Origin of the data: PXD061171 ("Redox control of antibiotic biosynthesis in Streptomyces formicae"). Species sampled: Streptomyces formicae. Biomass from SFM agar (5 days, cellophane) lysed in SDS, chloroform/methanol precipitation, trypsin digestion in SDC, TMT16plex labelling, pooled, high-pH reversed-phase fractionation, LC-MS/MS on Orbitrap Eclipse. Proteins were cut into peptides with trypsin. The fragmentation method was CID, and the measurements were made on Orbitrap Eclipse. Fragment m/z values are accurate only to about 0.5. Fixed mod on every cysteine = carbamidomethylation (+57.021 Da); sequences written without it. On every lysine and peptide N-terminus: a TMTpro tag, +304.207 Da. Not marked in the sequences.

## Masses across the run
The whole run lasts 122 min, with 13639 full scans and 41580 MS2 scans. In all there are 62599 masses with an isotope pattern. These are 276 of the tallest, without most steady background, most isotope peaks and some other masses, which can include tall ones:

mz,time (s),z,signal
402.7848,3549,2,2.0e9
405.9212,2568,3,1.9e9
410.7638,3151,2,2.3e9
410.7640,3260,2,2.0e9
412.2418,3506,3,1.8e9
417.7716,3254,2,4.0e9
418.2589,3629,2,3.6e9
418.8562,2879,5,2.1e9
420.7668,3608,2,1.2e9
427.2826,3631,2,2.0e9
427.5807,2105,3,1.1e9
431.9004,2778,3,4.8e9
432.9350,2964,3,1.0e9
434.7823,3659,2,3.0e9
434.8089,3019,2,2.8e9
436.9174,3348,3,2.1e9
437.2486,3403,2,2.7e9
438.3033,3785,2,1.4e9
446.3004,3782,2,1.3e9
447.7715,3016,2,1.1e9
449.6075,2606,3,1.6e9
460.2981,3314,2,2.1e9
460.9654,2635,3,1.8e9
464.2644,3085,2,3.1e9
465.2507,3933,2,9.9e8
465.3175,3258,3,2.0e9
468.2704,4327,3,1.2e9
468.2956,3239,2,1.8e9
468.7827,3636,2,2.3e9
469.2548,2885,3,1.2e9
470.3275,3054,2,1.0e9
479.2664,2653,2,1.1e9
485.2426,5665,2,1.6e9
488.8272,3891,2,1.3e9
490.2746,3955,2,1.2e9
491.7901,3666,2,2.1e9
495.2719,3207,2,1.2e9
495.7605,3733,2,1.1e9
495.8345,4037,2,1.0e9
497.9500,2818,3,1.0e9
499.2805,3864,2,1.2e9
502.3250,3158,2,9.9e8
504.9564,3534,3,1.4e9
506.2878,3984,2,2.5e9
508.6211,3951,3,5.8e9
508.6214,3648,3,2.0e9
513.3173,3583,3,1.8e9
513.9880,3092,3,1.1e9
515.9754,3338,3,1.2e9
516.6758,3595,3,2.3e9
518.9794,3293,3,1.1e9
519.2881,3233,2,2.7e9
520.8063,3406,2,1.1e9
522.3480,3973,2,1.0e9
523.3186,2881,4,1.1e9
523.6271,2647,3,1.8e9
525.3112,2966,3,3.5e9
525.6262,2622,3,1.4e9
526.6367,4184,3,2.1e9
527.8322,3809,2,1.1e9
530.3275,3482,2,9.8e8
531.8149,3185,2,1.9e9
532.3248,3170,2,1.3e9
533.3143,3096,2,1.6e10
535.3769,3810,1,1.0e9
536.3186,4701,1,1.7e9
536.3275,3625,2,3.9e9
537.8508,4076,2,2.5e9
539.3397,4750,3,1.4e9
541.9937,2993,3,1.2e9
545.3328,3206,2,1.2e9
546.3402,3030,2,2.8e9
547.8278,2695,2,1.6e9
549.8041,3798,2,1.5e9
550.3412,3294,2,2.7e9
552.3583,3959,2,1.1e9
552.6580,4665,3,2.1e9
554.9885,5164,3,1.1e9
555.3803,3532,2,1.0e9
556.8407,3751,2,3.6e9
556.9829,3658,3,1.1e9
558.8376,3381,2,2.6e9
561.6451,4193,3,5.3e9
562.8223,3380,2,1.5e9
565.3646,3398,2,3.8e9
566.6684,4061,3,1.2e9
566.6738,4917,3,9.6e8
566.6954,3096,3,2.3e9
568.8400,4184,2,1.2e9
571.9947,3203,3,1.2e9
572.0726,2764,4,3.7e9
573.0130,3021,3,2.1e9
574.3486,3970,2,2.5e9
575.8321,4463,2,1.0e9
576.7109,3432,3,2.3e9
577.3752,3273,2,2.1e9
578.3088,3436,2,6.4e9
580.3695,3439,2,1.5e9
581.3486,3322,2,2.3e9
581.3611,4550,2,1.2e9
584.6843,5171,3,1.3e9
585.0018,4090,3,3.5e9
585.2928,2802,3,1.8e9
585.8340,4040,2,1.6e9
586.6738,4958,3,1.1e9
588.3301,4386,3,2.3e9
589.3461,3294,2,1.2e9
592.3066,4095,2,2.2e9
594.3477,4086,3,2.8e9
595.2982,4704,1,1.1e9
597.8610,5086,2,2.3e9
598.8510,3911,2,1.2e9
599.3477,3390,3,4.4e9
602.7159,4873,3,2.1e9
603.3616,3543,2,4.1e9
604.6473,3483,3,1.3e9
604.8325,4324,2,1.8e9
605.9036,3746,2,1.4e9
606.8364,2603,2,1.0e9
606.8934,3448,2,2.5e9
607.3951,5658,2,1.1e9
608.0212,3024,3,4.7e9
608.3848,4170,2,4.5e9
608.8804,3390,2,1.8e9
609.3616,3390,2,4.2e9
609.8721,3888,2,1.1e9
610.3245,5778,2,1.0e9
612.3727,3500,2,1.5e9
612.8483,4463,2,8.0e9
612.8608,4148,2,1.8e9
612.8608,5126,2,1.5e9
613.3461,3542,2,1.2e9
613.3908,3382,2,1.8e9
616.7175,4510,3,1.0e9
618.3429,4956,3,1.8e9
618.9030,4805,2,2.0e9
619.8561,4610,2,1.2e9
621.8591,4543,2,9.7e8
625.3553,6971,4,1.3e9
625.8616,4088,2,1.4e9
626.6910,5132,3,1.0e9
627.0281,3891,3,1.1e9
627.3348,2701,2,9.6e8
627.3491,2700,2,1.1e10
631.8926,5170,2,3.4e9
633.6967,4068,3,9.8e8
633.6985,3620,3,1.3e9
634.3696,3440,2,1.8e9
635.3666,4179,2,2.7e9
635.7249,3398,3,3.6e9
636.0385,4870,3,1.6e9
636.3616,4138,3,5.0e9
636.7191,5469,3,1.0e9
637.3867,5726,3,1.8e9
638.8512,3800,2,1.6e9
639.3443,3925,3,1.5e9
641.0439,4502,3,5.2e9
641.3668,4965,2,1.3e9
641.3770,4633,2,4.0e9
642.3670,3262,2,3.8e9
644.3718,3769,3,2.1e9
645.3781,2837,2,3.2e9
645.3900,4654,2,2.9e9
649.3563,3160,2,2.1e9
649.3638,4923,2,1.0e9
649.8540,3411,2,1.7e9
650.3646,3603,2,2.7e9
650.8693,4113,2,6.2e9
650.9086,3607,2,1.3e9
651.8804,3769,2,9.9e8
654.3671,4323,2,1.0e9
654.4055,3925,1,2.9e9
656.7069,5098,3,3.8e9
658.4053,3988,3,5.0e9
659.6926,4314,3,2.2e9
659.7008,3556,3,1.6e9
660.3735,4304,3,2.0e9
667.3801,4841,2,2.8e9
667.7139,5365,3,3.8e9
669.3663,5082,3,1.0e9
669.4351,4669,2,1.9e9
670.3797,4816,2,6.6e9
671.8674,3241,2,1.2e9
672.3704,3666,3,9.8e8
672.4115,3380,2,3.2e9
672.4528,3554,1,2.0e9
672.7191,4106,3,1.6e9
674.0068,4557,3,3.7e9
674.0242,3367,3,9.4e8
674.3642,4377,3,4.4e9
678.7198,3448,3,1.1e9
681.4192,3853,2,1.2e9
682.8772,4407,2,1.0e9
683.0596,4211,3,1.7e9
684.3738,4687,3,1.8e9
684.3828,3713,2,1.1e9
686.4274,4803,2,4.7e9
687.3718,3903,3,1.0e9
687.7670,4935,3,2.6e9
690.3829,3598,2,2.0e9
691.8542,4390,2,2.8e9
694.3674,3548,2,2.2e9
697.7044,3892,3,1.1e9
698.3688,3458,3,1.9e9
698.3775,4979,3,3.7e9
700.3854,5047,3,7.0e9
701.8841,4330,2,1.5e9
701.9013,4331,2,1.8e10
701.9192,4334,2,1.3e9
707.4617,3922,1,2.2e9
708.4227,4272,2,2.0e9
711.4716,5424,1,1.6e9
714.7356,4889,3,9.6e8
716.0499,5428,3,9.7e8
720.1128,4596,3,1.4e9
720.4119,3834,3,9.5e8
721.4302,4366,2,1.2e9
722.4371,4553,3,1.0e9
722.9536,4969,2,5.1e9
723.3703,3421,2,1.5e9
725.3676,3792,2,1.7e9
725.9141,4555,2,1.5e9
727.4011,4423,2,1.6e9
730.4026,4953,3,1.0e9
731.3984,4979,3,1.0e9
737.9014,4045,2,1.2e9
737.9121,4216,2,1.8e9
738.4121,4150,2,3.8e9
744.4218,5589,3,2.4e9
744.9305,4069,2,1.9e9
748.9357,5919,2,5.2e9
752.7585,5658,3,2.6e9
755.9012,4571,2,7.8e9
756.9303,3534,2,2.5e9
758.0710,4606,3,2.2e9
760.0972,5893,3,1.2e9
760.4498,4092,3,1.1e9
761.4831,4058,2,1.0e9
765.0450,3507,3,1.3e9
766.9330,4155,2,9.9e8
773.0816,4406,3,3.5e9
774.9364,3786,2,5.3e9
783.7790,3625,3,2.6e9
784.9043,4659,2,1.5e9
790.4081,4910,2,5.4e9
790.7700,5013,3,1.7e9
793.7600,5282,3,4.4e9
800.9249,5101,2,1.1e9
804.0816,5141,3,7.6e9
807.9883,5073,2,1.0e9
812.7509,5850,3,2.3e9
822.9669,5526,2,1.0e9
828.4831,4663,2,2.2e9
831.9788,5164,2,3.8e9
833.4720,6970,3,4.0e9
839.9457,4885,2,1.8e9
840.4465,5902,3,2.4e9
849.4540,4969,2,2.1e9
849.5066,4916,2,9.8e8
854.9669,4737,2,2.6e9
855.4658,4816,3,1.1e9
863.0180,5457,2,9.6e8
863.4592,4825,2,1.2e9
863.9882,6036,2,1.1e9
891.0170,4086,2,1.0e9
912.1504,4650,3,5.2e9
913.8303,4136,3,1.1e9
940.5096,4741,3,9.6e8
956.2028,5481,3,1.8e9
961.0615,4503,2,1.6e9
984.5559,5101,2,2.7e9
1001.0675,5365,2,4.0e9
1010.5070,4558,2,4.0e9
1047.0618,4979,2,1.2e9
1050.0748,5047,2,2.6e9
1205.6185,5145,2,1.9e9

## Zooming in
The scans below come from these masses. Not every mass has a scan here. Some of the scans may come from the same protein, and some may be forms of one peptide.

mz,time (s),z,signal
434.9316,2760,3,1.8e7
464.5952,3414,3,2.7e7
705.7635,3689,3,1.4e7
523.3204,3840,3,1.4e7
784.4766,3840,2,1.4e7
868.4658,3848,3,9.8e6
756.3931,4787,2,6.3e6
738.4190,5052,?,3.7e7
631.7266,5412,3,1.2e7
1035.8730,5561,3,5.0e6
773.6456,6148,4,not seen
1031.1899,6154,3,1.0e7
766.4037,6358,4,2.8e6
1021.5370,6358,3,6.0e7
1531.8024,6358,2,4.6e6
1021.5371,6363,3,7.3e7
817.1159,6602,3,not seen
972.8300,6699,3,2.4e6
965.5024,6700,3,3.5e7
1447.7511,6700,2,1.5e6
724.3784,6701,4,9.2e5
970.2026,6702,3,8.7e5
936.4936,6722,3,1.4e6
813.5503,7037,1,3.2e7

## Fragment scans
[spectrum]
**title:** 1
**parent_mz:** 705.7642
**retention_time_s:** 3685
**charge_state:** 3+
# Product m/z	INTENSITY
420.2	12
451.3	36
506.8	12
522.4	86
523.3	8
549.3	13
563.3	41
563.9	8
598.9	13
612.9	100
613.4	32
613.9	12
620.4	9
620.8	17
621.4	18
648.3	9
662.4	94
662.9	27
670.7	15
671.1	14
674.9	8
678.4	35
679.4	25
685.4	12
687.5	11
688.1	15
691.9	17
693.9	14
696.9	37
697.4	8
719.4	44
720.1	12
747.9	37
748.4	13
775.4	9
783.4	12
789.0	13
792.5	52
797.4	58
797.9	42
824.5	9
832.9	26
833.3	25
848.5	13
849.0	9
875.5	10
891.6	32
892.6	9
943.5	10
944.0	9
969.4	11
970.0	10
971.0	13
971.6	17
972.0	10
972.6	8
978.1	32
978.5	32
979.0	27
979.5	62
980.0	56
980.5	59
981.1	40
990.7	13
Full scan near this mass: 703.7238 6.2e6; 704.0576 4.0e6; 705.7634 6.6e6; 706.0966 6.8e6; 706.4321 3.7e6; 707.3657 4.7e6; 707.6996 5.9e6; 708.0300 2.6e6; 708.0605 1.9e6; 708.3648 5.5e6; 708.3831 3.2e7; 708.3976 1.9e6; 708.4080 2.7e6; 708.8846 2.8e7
Assigned peaks:
- y1 +K, 451.3
- y2 +A, 522.4
- y3 +V, 621.4
- y4 +G, 678.4
- y5 +N, 792.5
- y6 +V, 891.6
- y7 +V, 990.7
- y10 2+ +KCI, 848.5
- b1 +D, 420.2
- b3 2+ +KC, 506.8
- b4 2+ +I, 563.3
- b5 2+ +V, 612.9
- b6 2+ +V, 662.4
- b7 2+ +N, 719.4
- b8 2+ +G, 747.9
- b9 2+ +V, 797.4
- y2 M+1, 523.3
- y6 M+1, 892.6
First choice: DKCIVVNGVAK
Estimated confidence: 99%
Next best: none
Protein: Aminotransferase (KY5_4777c, A0A291QEE0)

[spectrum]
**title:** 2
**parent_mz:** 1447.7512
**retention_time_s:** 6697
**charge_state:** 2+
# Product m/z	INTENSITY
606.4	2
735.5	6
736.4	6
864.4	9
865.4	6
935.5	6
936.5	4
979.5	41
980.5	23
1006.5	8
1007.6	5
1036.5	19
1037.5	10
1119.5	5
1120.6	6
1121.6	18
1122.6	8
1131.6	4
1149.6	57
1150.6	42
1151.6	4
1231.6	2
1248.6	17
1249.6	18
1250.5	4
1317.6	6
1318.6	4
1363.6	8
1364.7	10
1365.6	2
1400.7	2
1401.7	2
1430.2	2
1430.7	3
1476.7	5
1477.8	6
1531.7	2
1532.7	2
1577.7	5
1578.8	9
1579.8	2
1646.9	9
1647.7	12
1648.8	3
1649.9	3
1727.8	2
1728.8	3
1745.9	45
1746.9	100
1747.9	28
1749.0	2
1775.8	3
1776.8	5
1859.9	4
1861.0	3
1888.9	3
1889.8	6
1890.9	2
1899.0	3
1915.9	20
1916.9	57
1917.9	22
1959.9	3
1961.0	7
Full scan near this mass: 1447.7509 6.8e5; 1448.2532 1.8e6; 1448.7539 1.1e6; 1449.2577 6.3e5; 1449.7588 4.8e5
Assigned peaks:
- y6, 736.4
- y8 +AQ, 935.5
- y9 +A, 1006.5
- y10 +L, 1119.5
- y11 +E, 1248.6
- y12 +D, 1363.6
- y13 +L, 1476.7
- y14 +T, 1577.7
- y16 +PA, 1745.9
- y18 +GL, 1915.9
- b3 +SLT, 606.4
- b4 +E, 735.5
- b6 +ED, 979.5
- b7 +G, 1036.5
- b8 +L, 1149.6
- b10 +PA, 1317.6
- b12 +TL, 1531.7
- b13 +D, 1646.9
- b14 +E, 1775.8
- b15 +L, 1888.9
- b16 +A, 1959.9
- y11-NH3, 1231.6
- y16-H2O, 1727.8
- y16-NH3, 1728.8
- y18-NH3, 1899.0
- b8-H2O, 1131.6
- b11-H2O, 1400.7
- b11-NH3, 1401.7
- a8, 1121.6
- y7 or b5, 864.4
- y8 M+1, 936.5
- b6 M+1, 980.5
- y9 M+1, 1007.6
- b7 M+1, 1037.5
- b8 M+1, 1150.6
- b10 M+1, 1318.6
- b12 M+1, 1532.7
First choice: SLTEEDGLPATLDELAAQYLDAVR
Estimated confidence: 99%
Next best: none
Protein: Siderophore biosynthesis non-ribosomal peptide synthetase modules, Bacillibactin synthetase component F (KY5_0303c, A0A291Q0R2)

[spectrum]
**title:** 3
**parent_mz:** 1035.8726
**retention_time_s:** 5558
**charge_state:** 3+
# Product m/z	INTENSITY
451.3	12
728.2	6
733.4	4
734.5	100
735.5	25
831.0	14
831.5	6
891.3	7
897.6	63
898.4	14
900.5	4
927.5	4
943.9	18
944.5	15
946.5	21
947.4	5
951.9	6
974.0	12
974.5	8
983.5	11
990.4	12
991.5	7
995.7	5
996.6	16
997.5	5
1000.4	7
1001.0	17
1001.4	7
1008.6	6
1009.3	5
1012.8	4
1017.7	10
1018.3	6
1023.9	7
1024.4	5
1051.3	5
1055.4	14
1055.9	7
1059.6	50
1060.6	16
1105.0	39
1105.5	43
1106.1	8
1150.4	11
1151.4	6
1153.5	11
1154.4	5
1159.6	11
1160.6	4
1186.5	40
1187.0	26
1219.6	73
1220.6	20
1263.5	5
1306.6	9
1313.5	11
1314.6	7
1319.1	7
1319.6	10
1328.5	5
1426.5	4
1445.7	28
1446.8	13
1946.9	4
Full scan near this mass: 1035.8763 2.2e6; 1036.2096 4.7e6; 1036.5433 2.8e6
Assigned peaks:
- y1 +K, 451.3
- y4 +PSV, 734.5
- y5 +Y, 897.6
- y6 +V, 996.6
- y7 +Y, 1159.6
- y8 +F, 1306.6
- y12 2+, 831.0
- y14 2+ +PE, 943.9
- b6, 946.5
- b7 +L, 1059.6
- b8 +C, 1219.6
- b10 +PE, 1445.7
- b14 2+, 900.5
- b15 +F, 1946.9
- b15 2+, 974.0
- b16 2+ +Y, 1055.4
- b17 2+ +V, 1105.5
- b18 2+ +Y, 1186.5
- b21-H2O 2+, 1319.1
- y4 M+1, 735.5
- y5 M+1, 898.4
- b6 M+1, 947.4
- y6 M+1, 997.5
- b7 M+1, 1060.6
- y7 M+1, 1160.6
- b8 M+1, 1220.6
- b10 M+1, 1446.8
First choice: NEIEGVLCPEPEGAFYVYPSVK
Estimated confidence: 90%
Next best: none
Protein: Aminotransferase (KY5_4777c, A0A291QEE0)

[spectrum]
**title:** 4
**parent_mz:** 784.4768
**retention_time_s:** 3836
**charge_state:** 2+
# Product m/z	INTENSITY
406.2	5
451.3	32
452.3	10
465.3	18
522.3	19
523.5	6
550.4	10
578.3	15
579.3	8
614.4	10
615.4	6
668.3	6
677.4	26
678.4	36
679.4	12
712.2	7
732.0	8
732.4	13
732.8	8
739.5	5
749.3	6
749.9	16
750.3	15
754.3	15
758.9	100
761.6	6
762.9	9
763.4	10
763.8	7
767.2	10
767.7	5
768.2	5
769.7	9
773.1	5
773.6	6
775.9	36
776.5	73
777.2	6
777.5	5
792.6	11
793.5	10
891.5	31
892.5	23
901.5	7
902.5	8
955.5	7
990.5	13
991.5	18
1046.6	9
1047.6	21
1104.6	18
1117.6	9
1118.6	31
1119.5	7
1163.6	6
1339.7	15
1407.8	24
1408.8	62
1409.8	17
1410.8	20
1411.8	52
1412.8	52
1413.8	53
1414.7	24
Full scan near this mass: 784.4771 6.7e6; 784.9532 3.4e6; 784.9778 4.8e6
Compared with scan 1, this peptide measures about 547.33 Da lighter. Shared peaks include that scan's y1, y2, y4, y5, y6 and y7.
Assigned peaks:
- y1 +K, 451.3
- y2 +A, 522.3
- y4 +GV, 678.4
- y5 +N, 792.6
- y6 +V, 891.5
- y7 +V, 990.5
- b1 +C, 465.3
- b2 +I, 578.3
- b3 +V, 677.4
- b4 +V, 776.5
- b7 +NGV, 1046.6
- b8 +A, 1117.6
- a2, 550.4
- parent-H2O 2+, 775.9
- y1 M+1, 452.3
- y4 M+1, 679.4
First choice: CIVVNGVAK
Estimated confidence: 99%
Next best: none
Protein: Aminotransferase (KY5_4777c, A0A291QEE0)

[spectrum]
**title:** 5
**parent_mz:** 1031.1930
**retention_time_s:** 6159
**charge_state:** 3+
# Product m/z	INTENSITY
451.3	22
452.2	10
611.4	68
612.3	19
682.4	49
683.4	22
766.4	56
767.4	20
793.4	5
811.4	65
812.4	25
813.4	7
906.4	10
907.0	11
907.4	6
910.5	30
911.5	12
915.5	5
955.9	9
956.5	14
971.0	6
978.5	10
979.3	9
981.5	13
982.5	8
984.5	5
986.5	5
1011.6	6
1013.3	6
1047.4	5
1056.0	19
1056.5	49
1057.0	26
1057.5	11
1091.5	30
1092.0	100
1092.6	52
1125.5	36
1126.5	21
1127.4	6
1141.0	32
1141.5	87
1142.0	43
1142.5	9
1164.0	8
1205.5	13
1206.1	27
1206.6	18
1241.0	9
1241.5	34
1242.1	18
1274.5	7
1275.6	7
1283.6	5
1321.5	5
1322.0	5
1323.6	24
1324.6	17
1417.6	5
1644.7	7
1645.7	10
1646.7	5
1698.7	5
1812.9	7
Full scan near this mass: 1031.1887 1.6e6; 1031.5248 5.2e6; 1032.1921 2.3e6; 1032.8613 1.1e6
Assigned peaks:
- y1 +K, 451.3
- y2 +C, 611.4
- y3 +A, 682.4
- y4 +E, 811.4
- y5 +V, 910.5
- y6 +A, 981.5
- y15 2+, 984.5
- y18 2+ +PDF, 1164.0
- b5, 766.4
- b7 +PD, 978.5
- b8 +F, 1125.5
- b10 +PT, 1323.6
- b13 +PDY, 1698.7
- b14 2+ +I, 906.4
- b15 2+ +V, 955.9
- b17 2+ +EA, 1056.5
- b18 2+ +A, 1092.0
- b19 2+ +V, 1141.5
- b20 2+ +E, 1206.1
- b21 2+ +A, 1241.5
- y4-H2O, 793.4
- b16-H2O 2+, 1011.6
- y2 M+1, 612.3
- y3 M+1, 683.4
- b5 M+1, 767.4
- y4 M+1, 812.4
- y5 M+1, 911.5
- y6 M+1, 982.5
- b8 M+1, 1126.5
- b10 M+1, 1324.6
First choice: FGAGEPDFPTPDYIVEAAVEACK
Estimated confidence: 99%
Next best: none
Protein: Aminotransferase (KY5_4777c, A0A291QEE0)

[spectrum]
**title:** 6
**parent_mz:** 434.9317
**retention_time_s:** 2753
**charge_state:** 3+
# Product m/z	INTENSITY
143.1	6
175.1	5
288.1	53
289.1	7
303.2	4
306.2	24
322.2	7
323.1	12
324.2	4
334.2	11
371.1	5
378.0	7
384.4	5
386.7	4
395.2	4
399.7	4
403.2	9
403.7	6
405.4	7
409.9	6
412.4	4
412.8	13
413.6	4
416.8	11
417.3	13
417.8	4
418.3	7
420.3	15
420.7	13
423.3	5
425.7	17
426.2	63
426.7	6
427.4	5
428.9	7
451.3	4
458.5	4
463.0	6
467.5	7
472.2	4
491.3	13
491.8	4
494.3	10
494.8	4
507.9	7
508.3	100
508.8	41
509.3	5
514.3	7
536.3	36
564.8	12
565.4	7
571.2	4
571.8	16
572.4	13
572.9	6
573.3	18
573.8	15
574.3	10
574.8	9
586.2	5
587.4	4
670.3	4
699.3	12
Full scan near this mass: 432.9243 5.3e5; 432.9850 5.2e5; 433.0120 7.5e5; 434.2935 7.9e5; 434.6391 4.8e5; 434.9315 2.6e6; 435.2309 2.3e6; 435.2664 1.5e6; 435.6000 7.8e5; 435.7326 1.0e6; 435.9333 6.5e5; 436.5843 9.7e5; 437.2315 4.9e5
Assigned peaks:
- y1 +R, 175.1
- y2 +L, 288.1
- y3 +E, 417.3
- y4 +P, 514.3
- b6 2+, 508.3
- b7 2+ +L, 564.8
- y7-H2O 2+, 412.8
First choice: RVQTPELR
Estimated confidence: 80%
Next best: none
Protein: Putative membrane-associated oxidoreductase (KY5_2033, A0A291Q5N6), if the peptide is right

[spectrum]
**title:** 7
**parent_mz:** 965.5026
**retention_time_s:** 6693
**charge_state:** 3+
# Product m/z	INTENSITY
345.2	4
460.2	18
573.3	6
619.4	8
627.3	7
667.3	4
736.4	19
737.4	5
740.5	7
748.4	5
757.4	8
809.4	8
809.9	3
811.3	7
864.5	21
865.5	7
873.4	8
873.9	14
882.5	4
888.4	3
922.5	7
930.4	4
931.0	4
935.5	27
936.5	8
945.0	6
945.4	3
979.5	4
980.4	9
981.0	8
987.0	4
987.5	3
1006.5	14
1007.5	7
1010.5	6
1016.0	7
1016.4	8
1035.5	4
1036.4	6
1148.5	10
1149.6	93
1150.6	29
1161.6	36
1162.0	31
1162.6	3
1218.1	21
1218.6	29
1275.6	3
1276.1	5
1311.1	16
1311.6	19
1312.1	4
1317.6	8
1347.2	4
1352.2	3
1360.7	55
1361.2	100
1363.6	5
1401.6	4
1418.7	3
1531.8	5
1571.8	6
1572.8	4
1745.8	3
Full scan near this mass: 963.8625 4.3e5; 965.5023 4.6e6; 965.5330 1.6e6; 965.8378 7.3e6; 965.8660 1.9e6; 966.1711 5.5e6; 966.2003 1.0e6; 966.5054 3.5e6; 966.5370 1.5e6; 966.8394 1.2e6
Same neutral mass as scan 2, in a different charge state and at about the same time. Shared peaks include scan 2's b8, b10, b12, y6, y8, y9, y12 and y16.
Assigned peaks:
- y3 +AVR, 345.2
- y4 +D, 460.2
- y5 +L, 573.3
- y6 +Y, 736.4
- y8 +AQ, 935.5
- y9 +A, 1006.5
- y12 +DEL, 1363.6
- y16, 1745.8
- y16 2+, 873.9
- b6, 979.5
- b7 +G, 1036.4
- b8 +L, 1149.6
- b10 +PA, 1317.6
- b11 +T, 1418.7
- b12 +L, 1531.8
- b14 2+ +DE, 888.4
- b15 2+ +L, 945.0
- b16 2+ +A, 980.4
- b19 2+ +AQY, 1161.6
- b20 2+ +L, 1218.1
- b21 2+ +D, 1275.6
- b22 2+ +A, 1311.6
- b23 2+ +V, 1360.7
- b12-H2O 2+, 757.4
- y7 or b5, 864.5
- y19 2+ or b17 2+, 1016.4
- y6 M+1, 737.4
- y8 M+1, 936.5
- y9 M+1, 1007.5
- b8 M+1, 1150.6
First choice: SLTEEDGLPATLDELAAQYLDAVR
Estimated confidence: 99%
Next best: none
Protein: Siderophore biosynthesis non-ribosomal peptide synthetase modules, Bacillibactin synthetase component F (KY5_0303c, A0A291Q0R2)

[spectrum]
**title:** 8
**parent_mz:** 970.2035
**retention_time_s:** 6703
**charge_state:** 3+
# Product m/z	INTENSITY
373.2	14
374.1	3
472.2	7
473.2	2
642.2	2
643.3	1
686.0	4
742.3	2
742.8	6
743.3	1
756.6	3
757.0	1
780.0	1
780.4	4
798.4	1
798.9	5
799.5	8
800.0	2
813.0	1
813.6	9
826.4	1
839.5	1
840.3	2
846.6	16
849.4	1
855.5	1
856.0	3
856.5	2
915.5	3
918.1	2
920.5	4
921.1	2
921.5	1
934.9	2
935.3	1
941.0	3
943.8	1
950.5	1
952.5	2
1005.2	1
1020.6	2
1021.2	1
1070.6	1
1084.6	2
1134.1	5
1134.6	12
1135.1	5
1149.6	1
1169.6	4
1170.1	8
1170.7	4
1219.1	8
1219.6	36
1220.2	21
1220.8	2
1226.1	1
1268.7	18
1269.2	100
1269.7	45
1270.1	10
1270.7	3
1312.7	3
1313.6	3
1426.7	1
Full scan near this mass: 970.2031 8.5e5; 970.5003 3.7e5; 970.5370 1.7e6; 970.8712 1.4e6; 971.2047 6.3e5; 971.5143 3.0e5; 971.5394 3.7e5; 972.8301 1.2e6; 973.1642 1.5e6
Assigned peaks:
- y4, 373.2
- y5 +V, 472.2
- y7 +AV, 642.2
- y13, 1312.7
- b10 2+, 686.0
- b11 2+ +L, 742.3
- b12 2+ +I, 798.9
- b18 2+, 1134.6
- b19 2+ +A, 1169.6
- b20 2+ +V, 1219.6
- b21 2+ +V, 1269.2
- b13-H2O 2+, 846.6
- y4 M+1, 374.1
- y5 M+1, 473.2
- y13 M+1, 1313.6
First choice: RPQNSVELAALILEEAEVAVVPGEA
Estimated confidence: 90%
Next best: none
Protein: Aminotransferase (KY5_4777c, A0A291QEE0)

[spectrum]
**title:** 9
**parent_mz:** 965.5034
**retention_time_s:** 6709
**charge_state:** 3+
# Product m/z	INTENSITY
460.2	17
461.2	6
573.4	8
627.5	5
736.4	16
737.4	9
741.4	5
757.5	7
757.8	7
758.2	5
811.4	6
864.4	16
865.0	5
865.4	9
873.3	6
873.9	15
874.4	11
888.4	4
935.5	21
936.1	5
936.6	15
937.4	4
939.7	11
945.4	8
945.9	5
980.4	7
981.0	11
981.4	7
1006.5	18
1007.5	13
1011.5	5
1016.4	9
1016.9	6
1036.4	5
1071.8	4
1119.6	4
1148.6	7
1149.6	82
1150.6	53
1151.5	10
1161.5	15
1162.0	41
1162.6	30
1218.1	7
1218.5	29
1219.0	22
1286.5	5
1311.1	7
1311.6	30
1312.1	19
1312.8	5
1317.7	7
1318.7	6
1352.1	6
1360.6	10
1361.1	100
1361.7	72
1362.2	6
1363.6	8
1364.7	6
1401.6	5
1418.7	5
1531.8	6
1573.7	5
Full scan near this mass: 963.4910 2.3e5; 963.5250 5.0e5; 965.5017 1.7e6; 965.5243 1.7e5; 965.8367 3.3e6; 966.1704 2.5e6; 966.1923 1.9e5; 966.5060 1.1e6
The same neutral mass as scan 2, at another charge and at about the same time. Shared peaks include scan 2's b8, b10, b12, y6, y8, y9, y10 and y12.
Assigned peaks:
- y4, 460.2
- y5 +L, 573.4
- y6 +Y, 736.4
- y8 +AQ, 935.5
- y9 +A, 1006.5
- y10 +L, 1119.6
- y12 +DE, 1363.6
- y16 2+, 873.9
- b7, 1036.4
- b8 +L, 1149.6
- b10 +PA, 1317.7
- b11 +T, 1418.7
- b12 +L, 1531.8
- b14 2+ +DE, 888.4
- b16 2+ +LA, 981.0
- b19 2+ +AQY, 1162.0
- b20 2+ +L, 1218.1
- b22 2+ +DA, 1311.6
- b23 2+ +V, 1361.1
- b12-H2O 2+, 757.5
- b15-H2O 2+, 936.1
- y7 or b5, 864.4
- y19 2+ or b17 2+, 1016.4
- y4 M+1, 461.2
- y6 M+1, 737.4
- y9 M+1, 1007.5
- b8 M+1, 1150.6
- b10 M+1, 1318.7
- y12 M+1, 1364.7
First choice: SLTEEDGLPATLDELAAQYLDAVR
Estimated confidence: 99%
Next best: none
Protein: Siderophore biosynthesis non-ribosomal peptide synthetase modules, Bacillibactin synthetase component F (KY5_0303c, A0A291Q0R2)

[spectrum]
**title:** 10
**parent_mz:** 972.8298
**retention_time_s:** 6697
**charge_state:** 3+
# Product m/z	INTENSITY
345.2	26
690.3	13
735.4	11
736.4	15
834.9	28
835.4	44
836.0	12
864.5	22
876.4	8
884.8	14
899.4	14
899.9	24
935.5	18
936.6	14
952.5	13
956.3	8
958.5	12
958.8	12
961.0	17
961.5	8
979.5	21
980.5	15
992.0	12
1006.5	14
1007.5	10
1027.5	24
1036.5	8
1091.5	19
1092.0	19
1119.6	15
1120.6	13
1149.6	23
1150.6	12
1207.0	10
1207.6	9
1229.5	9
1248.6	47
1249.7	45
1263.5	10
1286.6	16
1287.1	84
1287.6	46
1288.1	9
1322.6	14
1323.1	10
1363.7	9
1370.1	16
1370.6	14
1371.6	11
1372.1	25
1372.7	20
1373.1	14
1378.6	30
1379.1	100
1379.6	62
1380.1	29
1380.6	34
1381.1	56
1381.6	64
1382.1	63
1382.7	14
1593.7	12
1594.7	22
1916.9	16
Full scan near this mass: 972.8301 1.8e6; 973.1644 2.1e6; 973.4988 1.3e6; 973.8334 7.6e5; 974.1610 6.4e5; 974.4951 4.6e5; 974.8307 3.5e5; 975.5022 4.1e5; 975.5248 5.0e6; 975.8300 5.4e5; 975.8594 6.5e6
Assigned peaks: -
First choice: unknown

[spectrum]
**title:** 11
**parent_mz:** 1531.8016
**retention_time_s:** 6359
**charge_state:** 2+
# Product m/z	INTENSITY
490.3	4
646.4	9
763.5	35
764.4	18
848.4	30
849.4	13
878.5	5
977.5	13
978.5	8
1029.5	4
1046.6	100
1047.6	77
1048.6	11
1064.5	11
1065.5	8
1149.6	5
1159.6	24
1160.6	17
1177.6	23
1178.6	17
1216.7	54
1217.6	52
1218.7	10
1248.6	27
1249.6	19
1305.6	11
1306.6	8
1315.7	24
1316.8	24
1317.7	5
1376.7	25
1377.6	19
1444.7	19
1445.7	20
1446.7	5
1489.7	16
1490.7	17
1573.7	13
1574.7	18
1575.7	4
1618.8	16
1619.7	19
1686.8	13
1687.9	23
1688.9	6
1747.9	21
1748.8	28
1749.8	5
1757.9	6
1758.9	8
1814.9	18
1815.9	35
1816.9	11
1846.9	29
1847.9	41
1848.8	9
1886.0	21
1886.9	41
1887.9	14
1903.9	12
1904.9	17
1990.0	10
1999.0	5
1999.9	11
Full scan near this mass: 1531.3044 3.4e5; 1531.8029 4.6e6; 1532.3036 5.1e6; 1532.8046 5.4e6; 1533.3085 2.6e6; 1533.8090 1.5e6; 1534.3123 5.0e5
Assigned peaks:
- y6, 763.5
- y7 +D, 878.5
- y9 +PA, 1046.6
- y10 +L, 1159.6
- y11 +G, 1216.7
- y12 +V, 1315.7
- y13 +E, 1444.7
- y14 +E, 1573.7
- y15 +L, 1686.8
- y16 +A, 1757.9
- y17 +G, 1814.9
- b2 +GQ, 490.3
- b4 +GV, 646.4
- b6 +SD, 848.4
- b7 +E, 977.5
- b8 +S, 1064.5
- b9 +I, 1177.6
- b10 +A, 1248.6
- b11 +G, 1305.6
- b12 +A, 1376.7
- b13 +L, 1489.7
- b14 +E, 1618.8
- b15 +E, 1747.9
- b16 +V, 1846.9
- b17 +G, 1903.9
- y9-NH3, 1029.5
- b17-NH3, 1886.9
- b18-NH3, 1999.9
- a9, 1149.6
- y18 or b17-H2O, 1886.0
- y6 M+1, 764.4
- b6 M+1, 849.4
- b7 M+1, 978.5
- y9 M+1, 1047.6
- b8 M+1, 1065.5
- b9 M+1, 1178.6
- y11 M+1, 1217.6
- b10 M+1, 1249.6
- b11 M+1, 1306.6
- y12 M+1, 1316.8
- b12 M+1, 1377.6
- y13 M+1, 1445.7
- b13 M+1, 1490.7
- b14 M+1, 1619.7
- b15 M+1, 1748.8
- b16 M+1, 1847.9
- b17-NH3 M+1, 1887.9
- b17 M+1, 1904.9
First choice: GQGVSDESIAGALEEVGLPADLIQYAR
Estimated confidence: 99%
Next best: none
Protein: Uncharacterized protein (KY5_2764c, A0A291Q836)

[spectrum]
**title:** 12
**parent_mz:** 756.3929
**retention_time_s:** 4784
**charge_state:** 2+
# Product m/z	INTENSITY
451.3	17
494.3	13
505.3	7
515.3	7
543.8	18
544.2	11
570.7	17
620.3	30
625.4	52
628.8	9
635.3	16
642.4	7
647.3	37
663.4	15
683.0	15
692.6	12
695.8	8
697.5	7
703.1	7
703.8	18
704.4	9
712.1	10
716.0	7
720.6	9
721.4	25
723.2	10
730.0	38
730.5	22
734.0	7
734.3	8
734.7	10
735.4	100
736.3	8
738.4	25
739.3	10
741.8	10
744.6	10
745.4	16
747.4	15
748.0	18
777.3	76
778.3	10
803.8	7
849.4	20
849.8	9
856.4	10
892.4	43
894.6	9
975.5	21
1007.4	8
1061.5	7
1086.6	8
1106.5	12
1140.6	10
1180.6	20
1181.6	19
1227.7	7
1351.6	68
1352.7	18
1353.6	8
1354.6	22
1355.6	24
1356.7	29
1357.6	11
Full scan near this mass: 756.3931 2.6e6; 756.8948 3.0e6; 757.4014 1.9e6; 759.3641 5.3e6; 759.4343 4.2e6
Assigned peaks:
- y5, 663.4
- y6 +N, 777.3
- y7 +D, 892.4
- y8 +D, 1007.4
- y9 +V, 1106.5
- b2 +TV, 505.3
- b3 +D, 620.3
- b4 +D, 735.4
- b5 +N, 849.4
- b8 2+ +PFR, 625.4
- parent-H2O 2+, 747.4
- b4 M+1, 736.3
- y6 M+1, 778.3
First choice: TVDDNPFRPF
Estimated confidence: 99%
Next best: none
Protein: Siderophore biosynthesis non-ribosomal peptide synthetase modules, Bacillibactin synthetase component F (KY5_0303c, A0A291Q0R2)

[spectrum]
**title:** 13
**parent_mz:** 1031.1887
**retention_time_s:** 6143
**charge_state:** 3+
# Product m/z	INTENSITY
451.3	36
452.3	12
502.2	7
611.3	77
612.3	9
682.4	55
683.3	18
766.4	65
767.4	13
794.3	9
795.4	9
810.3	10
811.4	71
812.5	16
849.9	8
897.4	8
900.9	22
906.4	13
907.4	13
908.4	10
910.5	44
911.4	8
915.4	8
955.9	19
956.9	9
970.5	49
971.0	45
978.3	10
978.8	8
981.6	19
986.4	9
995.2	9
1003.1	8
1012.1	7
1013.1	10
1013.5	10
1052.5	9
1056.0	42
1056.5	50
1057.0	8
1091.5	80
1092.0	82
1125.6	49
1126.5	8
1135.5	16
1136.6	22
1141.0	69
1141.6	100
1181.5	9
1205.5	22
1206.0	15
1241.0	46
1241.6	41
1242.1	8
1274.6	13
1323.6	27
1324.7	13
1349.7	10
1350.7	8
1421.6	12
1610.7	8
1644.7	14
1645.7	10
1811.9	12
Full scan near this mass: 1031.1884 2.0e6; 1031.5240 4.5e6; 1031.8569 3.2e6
Same precursor as scan 5 and at about the same time. The peaks in common include scan 5's b19 2+, b20 2+, y1, y2, y3, y4, y5 and y6.
Assigned peaks:
- y1 +K, 451.3
- y2 +C, 611.3
- y3 +A, 682.4
- y4 +E, 811.4
- y5 +V, 910.5
- y6 +A, 981.6
- y7 +A, 1052.5
- y8 +E, 1181.5
- b5, 766.4
- b7 +PD, 978.3
- b8 +F, 1125.6
- b10 +PT, 1323.6
- b13 2+ +PDY, 849.9
- b14 +I, 1811.9
- b14 2+, 906.4
- b15 2+ +V, 955.9
- b17 2+ +EA, 1056.5
- b18 2+ +A, 1092.0
- b19 2+ +V, 1141.0
- b20 2+ +E, 1206.0
- b21 2+ +A, 1241.0
- y4-NH3, 794.3
- b14-H2O 2+, 897.4
- y2 M+1, 612.3
- y3 M+1, 683.3
- b5 M+1, 767.4
- y4 M+1, 812.5
- y5 M+1, 911.4
- b8 M+1, 1126.5
- b10 M+1, 1324.7
First choice: FGAGEPDFPTPDYIVEAAVEACK
Estimated confidence: 99%
Next best: none
Protein: Aminotransferase (KY5_4777c, A0A291QEE0)

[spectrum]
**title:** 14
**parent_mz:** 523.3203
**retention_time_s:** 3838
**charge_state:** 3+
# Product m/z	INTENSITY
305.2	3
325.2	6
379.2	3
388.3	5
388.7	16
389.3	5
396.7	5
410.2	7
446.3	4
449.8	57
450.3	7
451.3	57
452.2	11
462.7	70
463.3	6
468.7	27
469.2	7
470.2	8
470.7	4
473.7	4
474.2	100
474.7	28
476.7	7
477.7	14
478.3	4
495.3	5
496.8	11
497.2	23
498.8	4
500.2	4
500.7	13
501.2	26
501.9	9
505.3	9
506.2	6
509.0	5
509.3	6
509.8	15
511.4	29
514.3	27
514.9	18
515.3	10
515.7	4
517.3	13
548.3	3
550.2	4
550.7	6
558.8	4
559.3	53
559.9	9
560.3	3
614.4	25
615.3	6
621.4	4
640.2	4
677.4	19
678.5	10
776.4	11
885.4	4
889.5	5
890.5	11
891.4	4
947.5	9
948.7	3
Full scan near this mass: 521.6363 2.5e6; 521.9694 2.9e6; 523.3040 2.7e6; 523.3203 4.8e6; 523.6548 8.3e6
Same neutral mass as scan 4, at another charge and at about the same time. Recurring here: that scan's b3, b4 and y1.
Assigned peaks:
- y1 +K, 451.3
- y3 +VA, 621.4
- y5 2+ +NG, 396.7
- b3 +CIV, 677.4
- b4 +V, 776.4
- b4 2+, 388.7
- b5 +N, 890.5
- b6 +G, 947.5
- b6 2+, 474.2
- b8 2+ +VA, 559.3
- y2-NH3, 505.3
- b7-H2O 2+, 514.9
- parent-H2O 3+, 517.3
- y1 M+1, 452.2
- b6 M+1, 948.7
First choice: CIVVNGVAK
Estimated confidence: 90%
Next best: none
Protein: Aminotransferase (KY5_4777c, A0A291QEE0)

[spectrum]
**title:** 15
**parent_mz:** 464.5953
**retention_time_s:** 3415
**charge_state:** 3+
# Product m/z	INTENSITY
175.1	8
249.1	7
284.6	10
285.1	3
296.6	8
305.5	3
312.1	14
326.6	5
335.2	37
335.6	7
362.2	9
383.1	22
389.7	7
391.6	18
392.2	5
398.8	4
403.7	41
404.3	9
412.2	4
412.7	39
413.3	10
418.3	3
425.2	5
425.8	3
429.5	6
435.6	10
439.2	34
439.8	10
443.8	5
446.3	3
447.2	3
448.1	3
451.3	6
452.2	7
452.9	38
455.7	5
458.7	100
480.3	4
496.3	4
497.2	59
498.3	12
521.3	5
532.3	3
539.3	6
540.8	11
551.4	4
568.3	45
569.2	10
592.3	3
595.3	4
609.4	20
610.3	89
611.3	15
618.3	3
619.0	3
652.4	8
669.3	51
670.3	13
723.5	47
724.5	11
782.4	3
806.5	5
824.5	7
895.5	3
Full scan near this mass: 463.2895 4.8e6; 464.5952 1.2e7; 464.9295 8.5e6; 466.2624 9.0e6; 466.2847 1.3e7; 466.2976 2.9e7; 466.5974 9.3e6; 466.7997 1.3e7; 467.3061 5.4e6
Assigned peaks:
- y1 +R, 175.1
- y2 +H, 312.1
- y3 +A, 383.1
- y4 +N, 497.2
- y4 2+, 249.1
- y5 +A, 568.3
- y5 2+, 284.6
- y6 +T, 669.3
- y6 2+, 335.2
- y7 +L, 782.4
- y7 2+, 391.6
- b1 +F, 452.2
- b2 +S, 539.3
- b3 +A, 610.3
- b4 +L, 723.5
- b4 2+, 362.2
- b5 +T, 824.5
- b5 2+, 412.7
- b6 +A, 895.5
- b8 2+ +NA, 540.8
- b9 2+ +H, 609.4
- y4-NH3, 480.3
- b2-H2O, 521.3
- b3-H2O, 592.3
- b5-H2O, 806.5
- b5-H2O 2+, 403.7
- b6-H2O 2+, 439.2
- b7-H2O 2+, 496.3
- parent-H2O 3+, 458.7
- y4 M+1, 498.3
- y5 M+1, 569.2
- b3 M+1, 611.3
- y6 M+1, 670.3
- b4 M+1, 724.5
First choice: FSALTANAHR
Estimated confidence: 99%
Next best: none
Protein: N-terminal of MaoC-like dehydratase domain-containing protein (KY5_1011c, A0A291Q2T3)

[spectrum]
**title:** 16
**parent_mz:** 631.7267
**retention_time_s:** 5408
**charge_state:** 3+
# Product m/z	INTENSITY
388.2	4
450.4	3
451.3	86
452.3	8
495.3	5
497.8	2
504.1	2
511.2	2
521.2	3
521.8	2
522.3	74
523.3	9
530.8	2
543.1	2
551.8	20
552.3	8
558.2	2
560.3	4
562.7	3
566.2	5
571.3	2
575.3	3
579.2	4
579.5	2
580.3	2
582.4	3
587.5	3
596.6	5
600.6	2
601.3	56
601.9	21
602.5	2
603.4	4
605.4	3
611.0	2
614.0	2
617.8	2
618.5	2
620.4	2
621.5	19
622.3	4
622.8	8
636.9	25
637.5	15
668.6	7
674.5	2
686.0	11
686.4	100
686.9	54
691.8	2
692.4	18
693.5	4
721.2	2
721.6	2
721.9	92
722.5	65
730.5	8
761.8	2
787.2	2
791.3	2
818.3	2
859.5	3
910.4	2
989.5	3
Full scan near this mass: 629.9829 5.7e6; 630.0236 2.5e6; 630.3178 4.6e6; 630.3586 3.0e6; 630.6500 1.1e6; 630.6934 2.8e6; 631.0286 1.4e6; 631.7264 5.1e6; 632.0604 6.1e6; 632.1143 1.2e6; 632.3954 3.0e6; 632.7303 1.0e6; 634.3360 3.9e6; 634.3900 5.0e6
Assigned peaks:
- y1 +K, 451.3
- y2 +A, 522.3
- y3 +V, 621.5
- y4 +A, 692.4
- y9 2+, 582.4
- b3 +ALA, 560.3
- b5 +AV, 730.5
- b8 +SGD, 989.5
- b8 2+, 495.3
- b9 2+ +L, 551.8
- b10 2+ +V, 601.3
- b11 2+ +A, 636.9
- b12 2+ +V, 686.4
- b13 2+ +A, 721.9
- y10-H2O 2+, 622.8
- y1 M+1, 452.3
- y2 M+1, 523.3
- y3 M+1, 622.3
- y4 M+1, 693.5
First choice: ALAAVSGDLVAVAK
Estimated confidence: 99%
Next best: none
Protein: Aminotransferase (KY5_4777c, A0A291QEE0)

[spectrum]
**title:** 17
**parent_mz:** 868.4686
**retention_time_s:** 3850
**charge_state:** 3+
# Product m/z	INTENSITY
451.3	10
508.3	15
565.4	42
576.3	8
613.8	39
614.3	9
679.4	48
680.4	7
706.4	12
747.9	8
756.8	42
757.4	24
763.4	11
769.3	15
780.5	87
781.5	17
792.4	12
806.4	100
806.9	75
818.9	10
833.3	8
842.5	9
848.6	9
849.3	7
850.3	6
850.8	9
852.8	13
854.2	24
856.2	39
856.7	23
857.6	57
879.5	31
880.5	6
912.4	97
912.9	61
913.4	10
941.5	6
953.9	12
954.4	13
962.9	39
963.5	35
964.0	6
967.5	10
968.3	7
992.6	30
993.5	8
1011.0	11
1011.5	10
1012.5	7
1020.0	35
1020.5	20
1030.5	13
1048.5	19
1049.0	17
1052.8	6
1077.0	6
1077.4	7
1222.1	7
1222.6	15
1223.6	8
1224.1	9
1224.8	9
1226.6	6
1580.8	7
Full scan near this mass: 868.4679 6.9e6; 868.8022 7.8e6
Assigned peaks:
- y1 +K, 451.3
- y2 +G, 508.3
- y3 +G, 565.4
- y4 +N, 679.4
- y5 +T, 780.5
- y6 +V, 879.5
- y7 +L, 992.6
- b2 +RD, 576.3
- b8, 1226.6
- b8 2+, 613.8
- b11 2+ +ASQ, 756.8
- b12 2+ +V, 806.4
- b14 2+ +LV, 912.4
- b15 2+ +T, 962.9
- b16 2+ +N, 1020.0
- b17 2+ +G, 1048.5
- b18 2+ +G, 1077.0
- y5-NH3, 763.4
- b11-H2O 2+, 747.9
- b15-H2O 2+, 953.9
- b16-H2O 2+, 1011.0
- y5 M+1, 781.5
- y6 M+1, 880.5
- y7 M+1, 993.5
First choice: RDSGYEVDASQVLVTNGGK
Estimated confidence: 99%
Next best: none
Protein: Aminotransferase (KY5_4777c, A0A291QEE0)

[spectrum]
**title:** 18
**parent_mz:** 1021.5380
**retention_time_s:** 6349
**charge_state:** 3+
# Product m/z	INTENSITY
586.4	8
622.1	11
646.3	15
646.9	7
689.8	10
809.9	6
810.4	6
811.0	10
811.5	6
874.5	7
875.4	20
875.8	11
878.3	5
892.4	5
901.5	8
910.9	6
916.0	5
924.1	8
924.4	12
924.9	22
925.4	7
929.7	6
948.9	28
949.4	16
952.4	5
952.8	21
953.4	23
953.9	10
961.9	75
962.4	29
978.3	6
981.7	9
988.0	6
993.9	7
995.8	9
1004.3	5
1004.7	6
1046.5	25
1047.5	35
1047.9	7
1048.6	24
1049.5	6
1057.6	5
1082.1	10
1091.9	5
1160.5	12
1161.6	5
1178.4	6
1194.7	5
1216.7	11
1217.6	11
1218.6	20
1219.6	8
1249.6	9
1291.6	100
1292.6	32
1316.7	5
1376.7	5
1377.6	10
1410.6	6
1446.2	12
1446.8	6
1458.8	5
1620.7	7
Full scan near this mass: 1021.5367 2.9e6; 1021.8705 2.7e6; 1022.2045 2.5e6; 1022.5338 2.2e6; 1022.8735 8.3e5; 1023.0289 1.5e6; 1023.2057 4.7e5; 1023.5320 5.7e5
Same neutral mass as scan 11, at another charge and at about the same time. The peaks in common include that scan's b4, b12, y7, y9 and y11.
Assigned peaks:
- y7, 878.3
- y8 +A, 949.4
- y9 +P, 1046.5
- y11 +GL, 1216.7
- b4, 646.3
- b12, 1376.7
- b14 2+ +LE, 809.9
- b15 2+ +E, 874.5
- b16 2+ +V, 924.4
- b17 2+ +G, 952.8
- b19 2+ +LP, 1057.6
- y24-H2O 2+, 1249.6
- b8-NH3, 1047.5
- b9-NH3, 1160.5
- b9-NH3 M+1, 1161.6
First choice: GQGVSDESIAGALEEVGLPADLIQYAR
Estimated confidence: 60%
Next best: none
Protein: Uncharacterized protein (KY5_2764c, A0A291Q836), if the peptide is right

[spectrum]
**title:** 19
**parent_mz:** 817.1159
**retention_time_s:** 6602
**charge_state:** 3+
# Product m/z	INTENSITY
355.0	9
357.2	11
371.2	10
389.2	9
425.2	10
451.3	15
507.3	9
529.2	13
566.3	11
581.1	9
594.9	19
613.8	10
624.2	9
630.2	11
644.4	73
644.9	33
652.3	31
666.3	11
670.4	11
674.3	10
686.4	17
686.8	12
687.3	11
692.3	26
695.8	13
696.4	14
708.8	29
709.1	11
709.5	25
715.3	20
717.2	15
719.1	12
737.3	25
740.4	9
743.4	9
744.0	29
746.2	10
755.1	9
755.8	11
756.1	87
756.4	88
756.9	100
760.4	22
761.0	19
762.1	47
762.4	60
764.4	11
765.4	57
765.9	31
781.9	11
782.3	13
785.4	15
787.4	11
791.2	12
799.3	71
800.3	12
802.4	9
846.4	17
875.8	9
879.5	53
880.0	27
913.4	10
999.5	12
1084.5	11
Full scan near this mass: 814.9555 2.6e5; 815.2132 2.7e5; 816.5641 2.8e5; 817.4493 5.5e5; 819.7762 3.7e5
Assigned peaks:
- y7, 692.3
- b10 2+, 644.4
- b11 2+ +E, 709.1
- b12 2+ +L, 765.4
- b14 2+ +DI, 879.5
- y8-H2O, 787.4
- b12-H2O 2+, 756.4
First choice: TVLALEAEGVELDIPAATSVF
Estimated confidence: 60%
Next best: none
Protein: Histidine--tRNA ligase (hisS, A0A291Q3K6), if the peptide is right

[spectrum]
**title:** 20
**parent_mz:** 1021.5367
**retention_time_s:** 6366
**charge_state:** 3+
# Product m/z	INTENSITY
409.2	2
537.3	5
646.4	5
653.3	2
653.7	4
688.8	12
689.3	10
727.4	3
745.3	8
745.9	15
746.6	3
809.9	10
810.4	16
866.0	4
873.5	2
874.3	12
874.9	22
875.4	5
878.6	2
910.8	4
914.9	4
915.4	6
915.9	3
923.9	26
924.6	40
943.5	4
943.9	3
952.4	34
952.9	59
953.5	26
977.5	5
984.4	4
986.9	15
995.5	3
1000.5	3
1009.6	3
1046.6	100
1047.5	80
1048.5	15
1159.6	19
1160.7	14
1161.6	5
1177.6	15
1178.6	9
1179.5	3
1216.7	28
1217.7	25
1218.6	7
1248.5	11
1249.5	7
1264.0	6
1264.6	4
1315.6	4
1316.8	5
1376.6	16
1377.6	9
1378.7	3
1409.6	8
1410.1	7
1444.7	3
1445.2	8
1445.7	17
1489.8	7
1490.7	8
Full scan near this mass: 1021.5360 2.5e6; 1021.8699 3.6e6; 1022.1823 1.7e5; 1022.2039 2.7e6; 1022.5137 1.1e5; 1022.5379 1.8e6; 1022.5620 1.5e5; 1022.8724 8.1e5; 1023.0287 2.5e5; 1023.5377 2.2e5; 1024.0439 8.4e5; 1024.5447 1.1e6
Same neutral mass as scan 11, in a different charge state and at about the same time. Recurring here: that scan's b10, b12, b13, y7, y9, y10, y11 and y12.
Assigned peaks:
- y3 +YAR, 409.2
- y4 +Q, 537.3
- y7 +DLI, 878.6
- y9 +PA, 1046.6
- y10 +L, 1159.6
- y11 +G, 1216.7
- y12 +V, 1315.6
- b4, 646.4
- b7 +SDE, 977.5
- b9 +SI, 1177.6
- b10 +A, 1248.5
- b12 +GA, 1376.6
- b12 2+, 688.8
- b13 +L, 1489.8
- b13 2+, 745.9
- b14 2+ +E, 809.9
- b15 2+ +E, 874.9
- b16 2+ +V, 923.9
- b17 2+ +G, 952.9
- b25 2+, 1409.6
- b16-H2O 2+, 914.9
- y9 M+1, 1047.5
- y10 M+1, 1160.7
- b9 M+1, 1178.6
- y11 M+1, 1217.7
- b10 M+1, 1249.5
- b12 M+1, 1377.6
First choice: GQGVSDESIAGALEEVGLPADLIQYAR
Estimated confidence: 99%
Next best: none
Protein: Uncharacterized protein (KY5_2764c, A0A291Q836)

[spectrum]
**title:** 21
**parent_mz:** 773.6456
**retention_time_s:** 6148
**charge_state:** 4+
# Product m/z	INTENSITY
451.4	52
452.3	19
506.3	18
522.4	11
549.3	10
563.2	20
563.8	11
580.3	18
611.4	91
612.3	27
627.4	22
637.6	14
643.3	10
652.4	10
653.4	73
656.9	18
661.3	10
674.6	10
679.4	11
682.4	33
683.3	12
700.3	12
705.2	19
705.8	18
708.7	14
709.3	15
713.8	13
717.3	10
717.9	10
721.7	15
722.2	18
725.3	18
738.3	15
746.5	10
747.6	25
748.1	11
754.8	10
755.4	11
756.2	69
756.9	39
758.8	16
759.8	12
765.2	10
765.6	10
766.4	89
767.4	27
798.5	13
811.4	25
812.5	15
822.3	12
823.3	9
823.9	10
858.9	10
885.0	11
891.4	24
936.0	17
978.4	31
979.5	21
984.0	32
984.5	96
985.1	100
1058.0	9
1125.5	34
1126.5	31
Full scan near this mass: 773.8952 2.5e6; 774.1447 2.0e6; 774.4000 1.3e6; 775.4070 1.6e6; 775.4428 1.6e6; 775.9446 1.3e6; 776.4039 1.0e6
The same neutral mass as scan 5, at another charge and at about the same time. Shared peaks include that scan's b5, b7, b8, y1, y2, y3, y4 and y15 2+.
Assigned peaks:
- y1 +K, 451.4
- y2 +C, 611.4
- y3 +A, 682.4
- y4 +E, 811.4
- y13 2+, 885.0
- y14 2+ +T, 936.0
- y15 2+ +P, 984.5
- y16 2+ +F, 1058.0
- b3 +FGA, 580.3
- b5 +GE, 766.4
- b7 +PD, 978.4
- b8 +F, 1125.5
- y2 M+1, 612.3
- y3 M+1, 683.3
- b5 M+1, 767.4
- y4 M+1, 812.5
- b7 M+1, 979.5
- b8 M+1, 1126.5
First choice: FGAGEPDFPTPDYIVEAAVEACK
Estimated confidence: 99%
Next best: none
Protein: Aminotransferase (KY5_4777c, A0A291QEE0)

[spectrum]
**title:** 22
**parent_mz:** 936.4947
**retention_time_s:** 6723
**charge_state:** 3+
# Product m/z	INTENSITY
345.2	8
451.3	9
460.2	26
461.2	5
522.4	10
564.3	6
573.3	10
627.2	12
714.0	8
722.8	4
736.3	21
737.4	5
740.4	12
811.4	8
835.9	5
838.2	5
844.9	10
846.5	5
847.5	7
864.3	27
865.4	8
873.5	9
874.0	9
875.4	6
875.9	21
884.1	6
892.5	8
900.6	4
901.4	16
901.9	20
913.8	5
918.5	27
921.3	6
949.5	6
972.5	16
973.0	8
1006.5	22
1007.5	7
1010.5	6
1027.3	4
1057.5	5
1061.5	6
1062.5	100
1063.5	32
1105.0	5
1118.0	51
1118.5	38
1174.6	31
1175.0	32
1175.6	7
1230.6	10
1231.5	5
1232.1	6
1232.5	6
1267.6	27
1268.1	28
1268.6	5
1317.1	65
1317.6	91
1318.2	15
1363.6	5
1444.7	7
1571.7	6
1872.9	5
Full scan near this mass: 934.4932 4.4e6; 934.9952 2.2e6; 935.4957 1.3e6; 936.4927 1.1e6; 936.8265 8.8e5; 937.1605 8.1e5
Relative to scan 7, this peptide measures about 87.02 Da lighter. The peaks in common include that scan's y3, y4, y5, y6, y9, y12 and y16 2+. Shifted by that mass, divided by the ion's charge: that scan's b8 to 1062.5 (b7 here), b10 to 1230.6 (b9 here), b12 to 1444.7 (b11 here), b14 2+ to 844.9 (b13 2+ here), b15 2+ to 901.9 (b14 2+ here).
Assigned peaks:
- y3 +AVR, 345.2
- y4 +D, 460.2
- y5 +L, 573.3
- y6 +Y, 736.3
- y7 +Q, 864.3
- y9 +AA, 1006.5
- y12 +DEL, 1363.6
- y16 2+, 873.5
- b7, 1062.5
- b9 +PA, 1230.6
- b11 +TL, 1444.7
- b11 2+, 722.8
- b13 2+ +DE, 844.9
- b14 2+ +L, 901.9
- b15 +A, 1872.9
- b16 2+ +A, 972.5
- b18 2+ +QY, 1118.0
- b19 2+ +L, 1175.0
- b20 2+ +D, 1232.1
- b21 2+ +A, 1268.1
- b22 2+ +V, 1317.6
- y7-NH3, 847.5
- y8-NH3, 918.5
- b11-H2O 2+, 714.0
- b13-H2O 2+, 835.9
- b14-H2O 2+ or b5, 892.5
- y4 M+1, 461.2
- y6 M+1, 737.4
- y7 M+1, 865.4
- y9 M+1, 1007.5
- b7 M+1, 1063.5
- b9 M+1, 1231.5
First choice: LTEEDGLPATLDELAAQYLDAVR
Estimated confidence: 99%
Next best: none
Protein: Siderophore biosynthesis non-ribosomal peptide synthetase modules, Bacillibactin synthetase component F (KY5_0303c, A0A291Q0R2)

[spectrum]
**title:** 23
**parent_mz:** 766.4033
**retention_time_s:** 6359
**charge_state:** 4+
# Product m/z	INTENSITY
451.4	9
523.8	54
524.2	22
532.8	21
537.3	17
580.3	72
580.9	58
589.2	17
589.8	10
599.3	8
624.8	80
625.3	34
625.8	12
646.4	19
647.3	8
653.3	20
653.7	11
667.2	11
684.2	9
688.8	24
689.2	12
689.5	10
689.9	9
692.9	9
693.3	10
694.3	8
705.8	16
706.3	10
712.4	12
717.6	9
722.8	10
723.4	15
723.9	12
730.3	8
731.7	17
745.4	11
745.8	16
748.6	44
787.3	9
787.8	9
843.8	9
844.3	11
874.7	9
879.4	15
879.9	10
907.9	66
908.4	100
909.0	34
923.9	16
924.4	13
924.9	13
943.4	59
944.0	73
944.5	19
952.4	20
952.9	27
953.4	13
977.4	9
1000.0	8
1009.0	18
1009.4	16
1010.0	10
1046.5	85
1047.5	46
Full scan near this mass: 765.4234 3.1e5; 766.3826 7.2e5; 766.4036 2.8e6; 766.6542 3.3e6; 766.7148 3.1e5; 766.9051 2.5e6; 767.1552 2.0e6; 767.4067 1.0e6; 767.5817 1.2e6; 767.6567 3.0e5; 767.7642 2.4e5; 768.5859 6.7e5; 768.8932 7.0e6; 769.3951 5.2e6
Same neutral mass as scan 20, in a different charge state and at about the same time. Recurring here: that scan's b4, b7, b15 2+, b16 2+, b17 2+, y4 and y9.
Assigned peaks:
- y4, 537.3
- y9, 1046.5
- y13 2+, 722.8
- y14 2+ +E, 787.3
- y16 2+ +AL, 879.4
- y17 2+ +G, 908.4
- y18 2+ +A, 943.4
- b4, 646.4
- b7 +SDE, 977.4
- b15 2+, 874.7
- b16 2+ +V, 923.9
- b17 2+ +G, 952.4
- b18 2+ +L, 1009.0
- b13 2+ or y6-H2O, 745.4
- b4 M+1, 647.3
- y9 M+1, 1047.5
First choice: GQGVSDESIAGALEEVGLPADLIQYAR
Estimated confidence: 90%
Next best: none
Protein: Uncharacterized protein (KY5_2764c, A0A291Q836)

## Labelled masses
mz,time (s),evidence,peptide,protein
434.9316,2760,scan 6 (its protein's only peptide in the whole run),RVQTPELR (uncertain),"Putative membrane-associated oxidoreductase (A0A291Q5N6), if the peptide is right (rests on one peptide)"
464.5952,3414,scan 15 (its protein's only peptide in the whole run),FSALTANAHR,N-terminal of MaoC-like dehydratase domain-containing protein (A0A291Q2T3) (rests on one peptide)
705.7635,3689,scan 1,DKCIVVNGVAK,Aminotransferase (A0A291QEE0)
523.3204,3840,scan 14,CIVVNGVAK,Aminotransferase (A0A291QEE0)
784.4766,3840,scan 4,CIVVNGVAK,Aminotransferase (A0A291QEE0)
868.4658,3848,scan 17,RDSGYEVDASQVLVTNGGK,Aminotransferase (A0A291QEE0)
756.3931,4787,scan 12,TVDDNPFRPF,"Siderophore biosynthesis non-ribosomal peptide synthetase modules, Bacillibactin synthetase component F (A0A291Q0R2)"
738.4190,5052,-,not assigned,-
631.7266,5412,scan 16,ALAAVSGDLVAVAK,Aminotransferase (A0A291QEE0)
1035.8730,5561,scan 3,NEIEGVLCPEPEGAFYVYPSVK,Aminotransferase (A0A291QEE0)
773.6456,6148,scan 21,FGAGEPDFPTPDYIVEAAVEACK,Aminotransferase (A0A291QEE0)
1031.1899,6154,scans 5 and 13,FGAGEPDFPTPDYIVEAAVEACK,Aminotransferase (A0A291QEE0)
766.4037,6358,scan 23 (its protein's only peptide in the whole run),GQGVSDESIAGALEEVGLPADLIQYAR,Uncharacterized protein (A0A291Q836) (rests on one peptide)
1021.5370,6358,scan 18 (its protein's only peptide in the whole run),GQGVSDESIAGALEEVGLPADLIQYAR (uncertain),"Uncharacterized protein (A0A291Q836), if the peptide is right (rests on one peptide)"
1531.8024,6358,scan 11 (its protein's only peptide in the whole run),GQGVSDESIAGALEEVGLPADLIQYAR,Uncharacterized protein (A0A291Q836) (rests on one peptide)
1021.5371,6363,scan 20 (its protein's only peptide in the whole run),GQGVSDESIAGALEEVGLPADLIQYAR,Uncharacterized protein (A0A291Q836) (rests on one peptide)
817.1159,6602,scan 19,TVLALEAEGVELDIPAATSVF (uncertain),"hisS, if the peptide is right"
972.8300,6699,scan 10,not assigned,-
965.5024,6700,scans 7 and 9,SLTEEDGLPATLDELAAQYLDAVR,"Siderophore biosynthesis non-ribosomal peptide synthetase modules, Bacillibactin synthetase component F (A0A291Q0R2)"
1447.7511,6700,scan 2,SLTEEDGLPATLDELAAQYLDAVR,"Siderophore biosynthesis non-ribosomal peptide synthetase modules, Bacillibactin synthetase component F (A0A291Q0R2)"
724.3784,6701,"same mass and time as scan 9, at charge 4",SLTEEDGLPATLDELAAQYLDAVR,"Siderophore biosynthesis non-ribosomal peptide synthetase modules, Bacillibactin synthetase component F (A0A291Q0R2)"
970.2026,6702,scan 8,RPQNSVELAALILEEAEVAVVPGEA,Aminotransferase (A0A291QEE0)
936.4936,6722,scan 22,LTEEDGLPATLDELAAQYLDAVR,"Siderophore biosynthesis non-ribosomal peptide synthetase modules, Bacillibactin synthetase component F (A0A291Q0R2)"
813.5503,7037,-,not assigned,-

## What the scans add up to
- Scans 1, 3, 4, 5, 8, 13, 14, 16, 17 and 21: 7 peptides of Aminotransferase (KY5_4777c, A0A291QEE0). These scans cover residues 56-78, 104-122, 249-259, 300-313, 330-351 and 362-386 of its 420 residues.
- Scans 2, 7, 9, 12 and 22: 3 peptides of Siderophore biosynthesis non-ribosomal peptide synthetase modules, Bacillibactin synthetase component F (KY5_0303c, A0A291Q0R2). These scans cover residues 175-184 and 1103-1126 of its 1319 residues.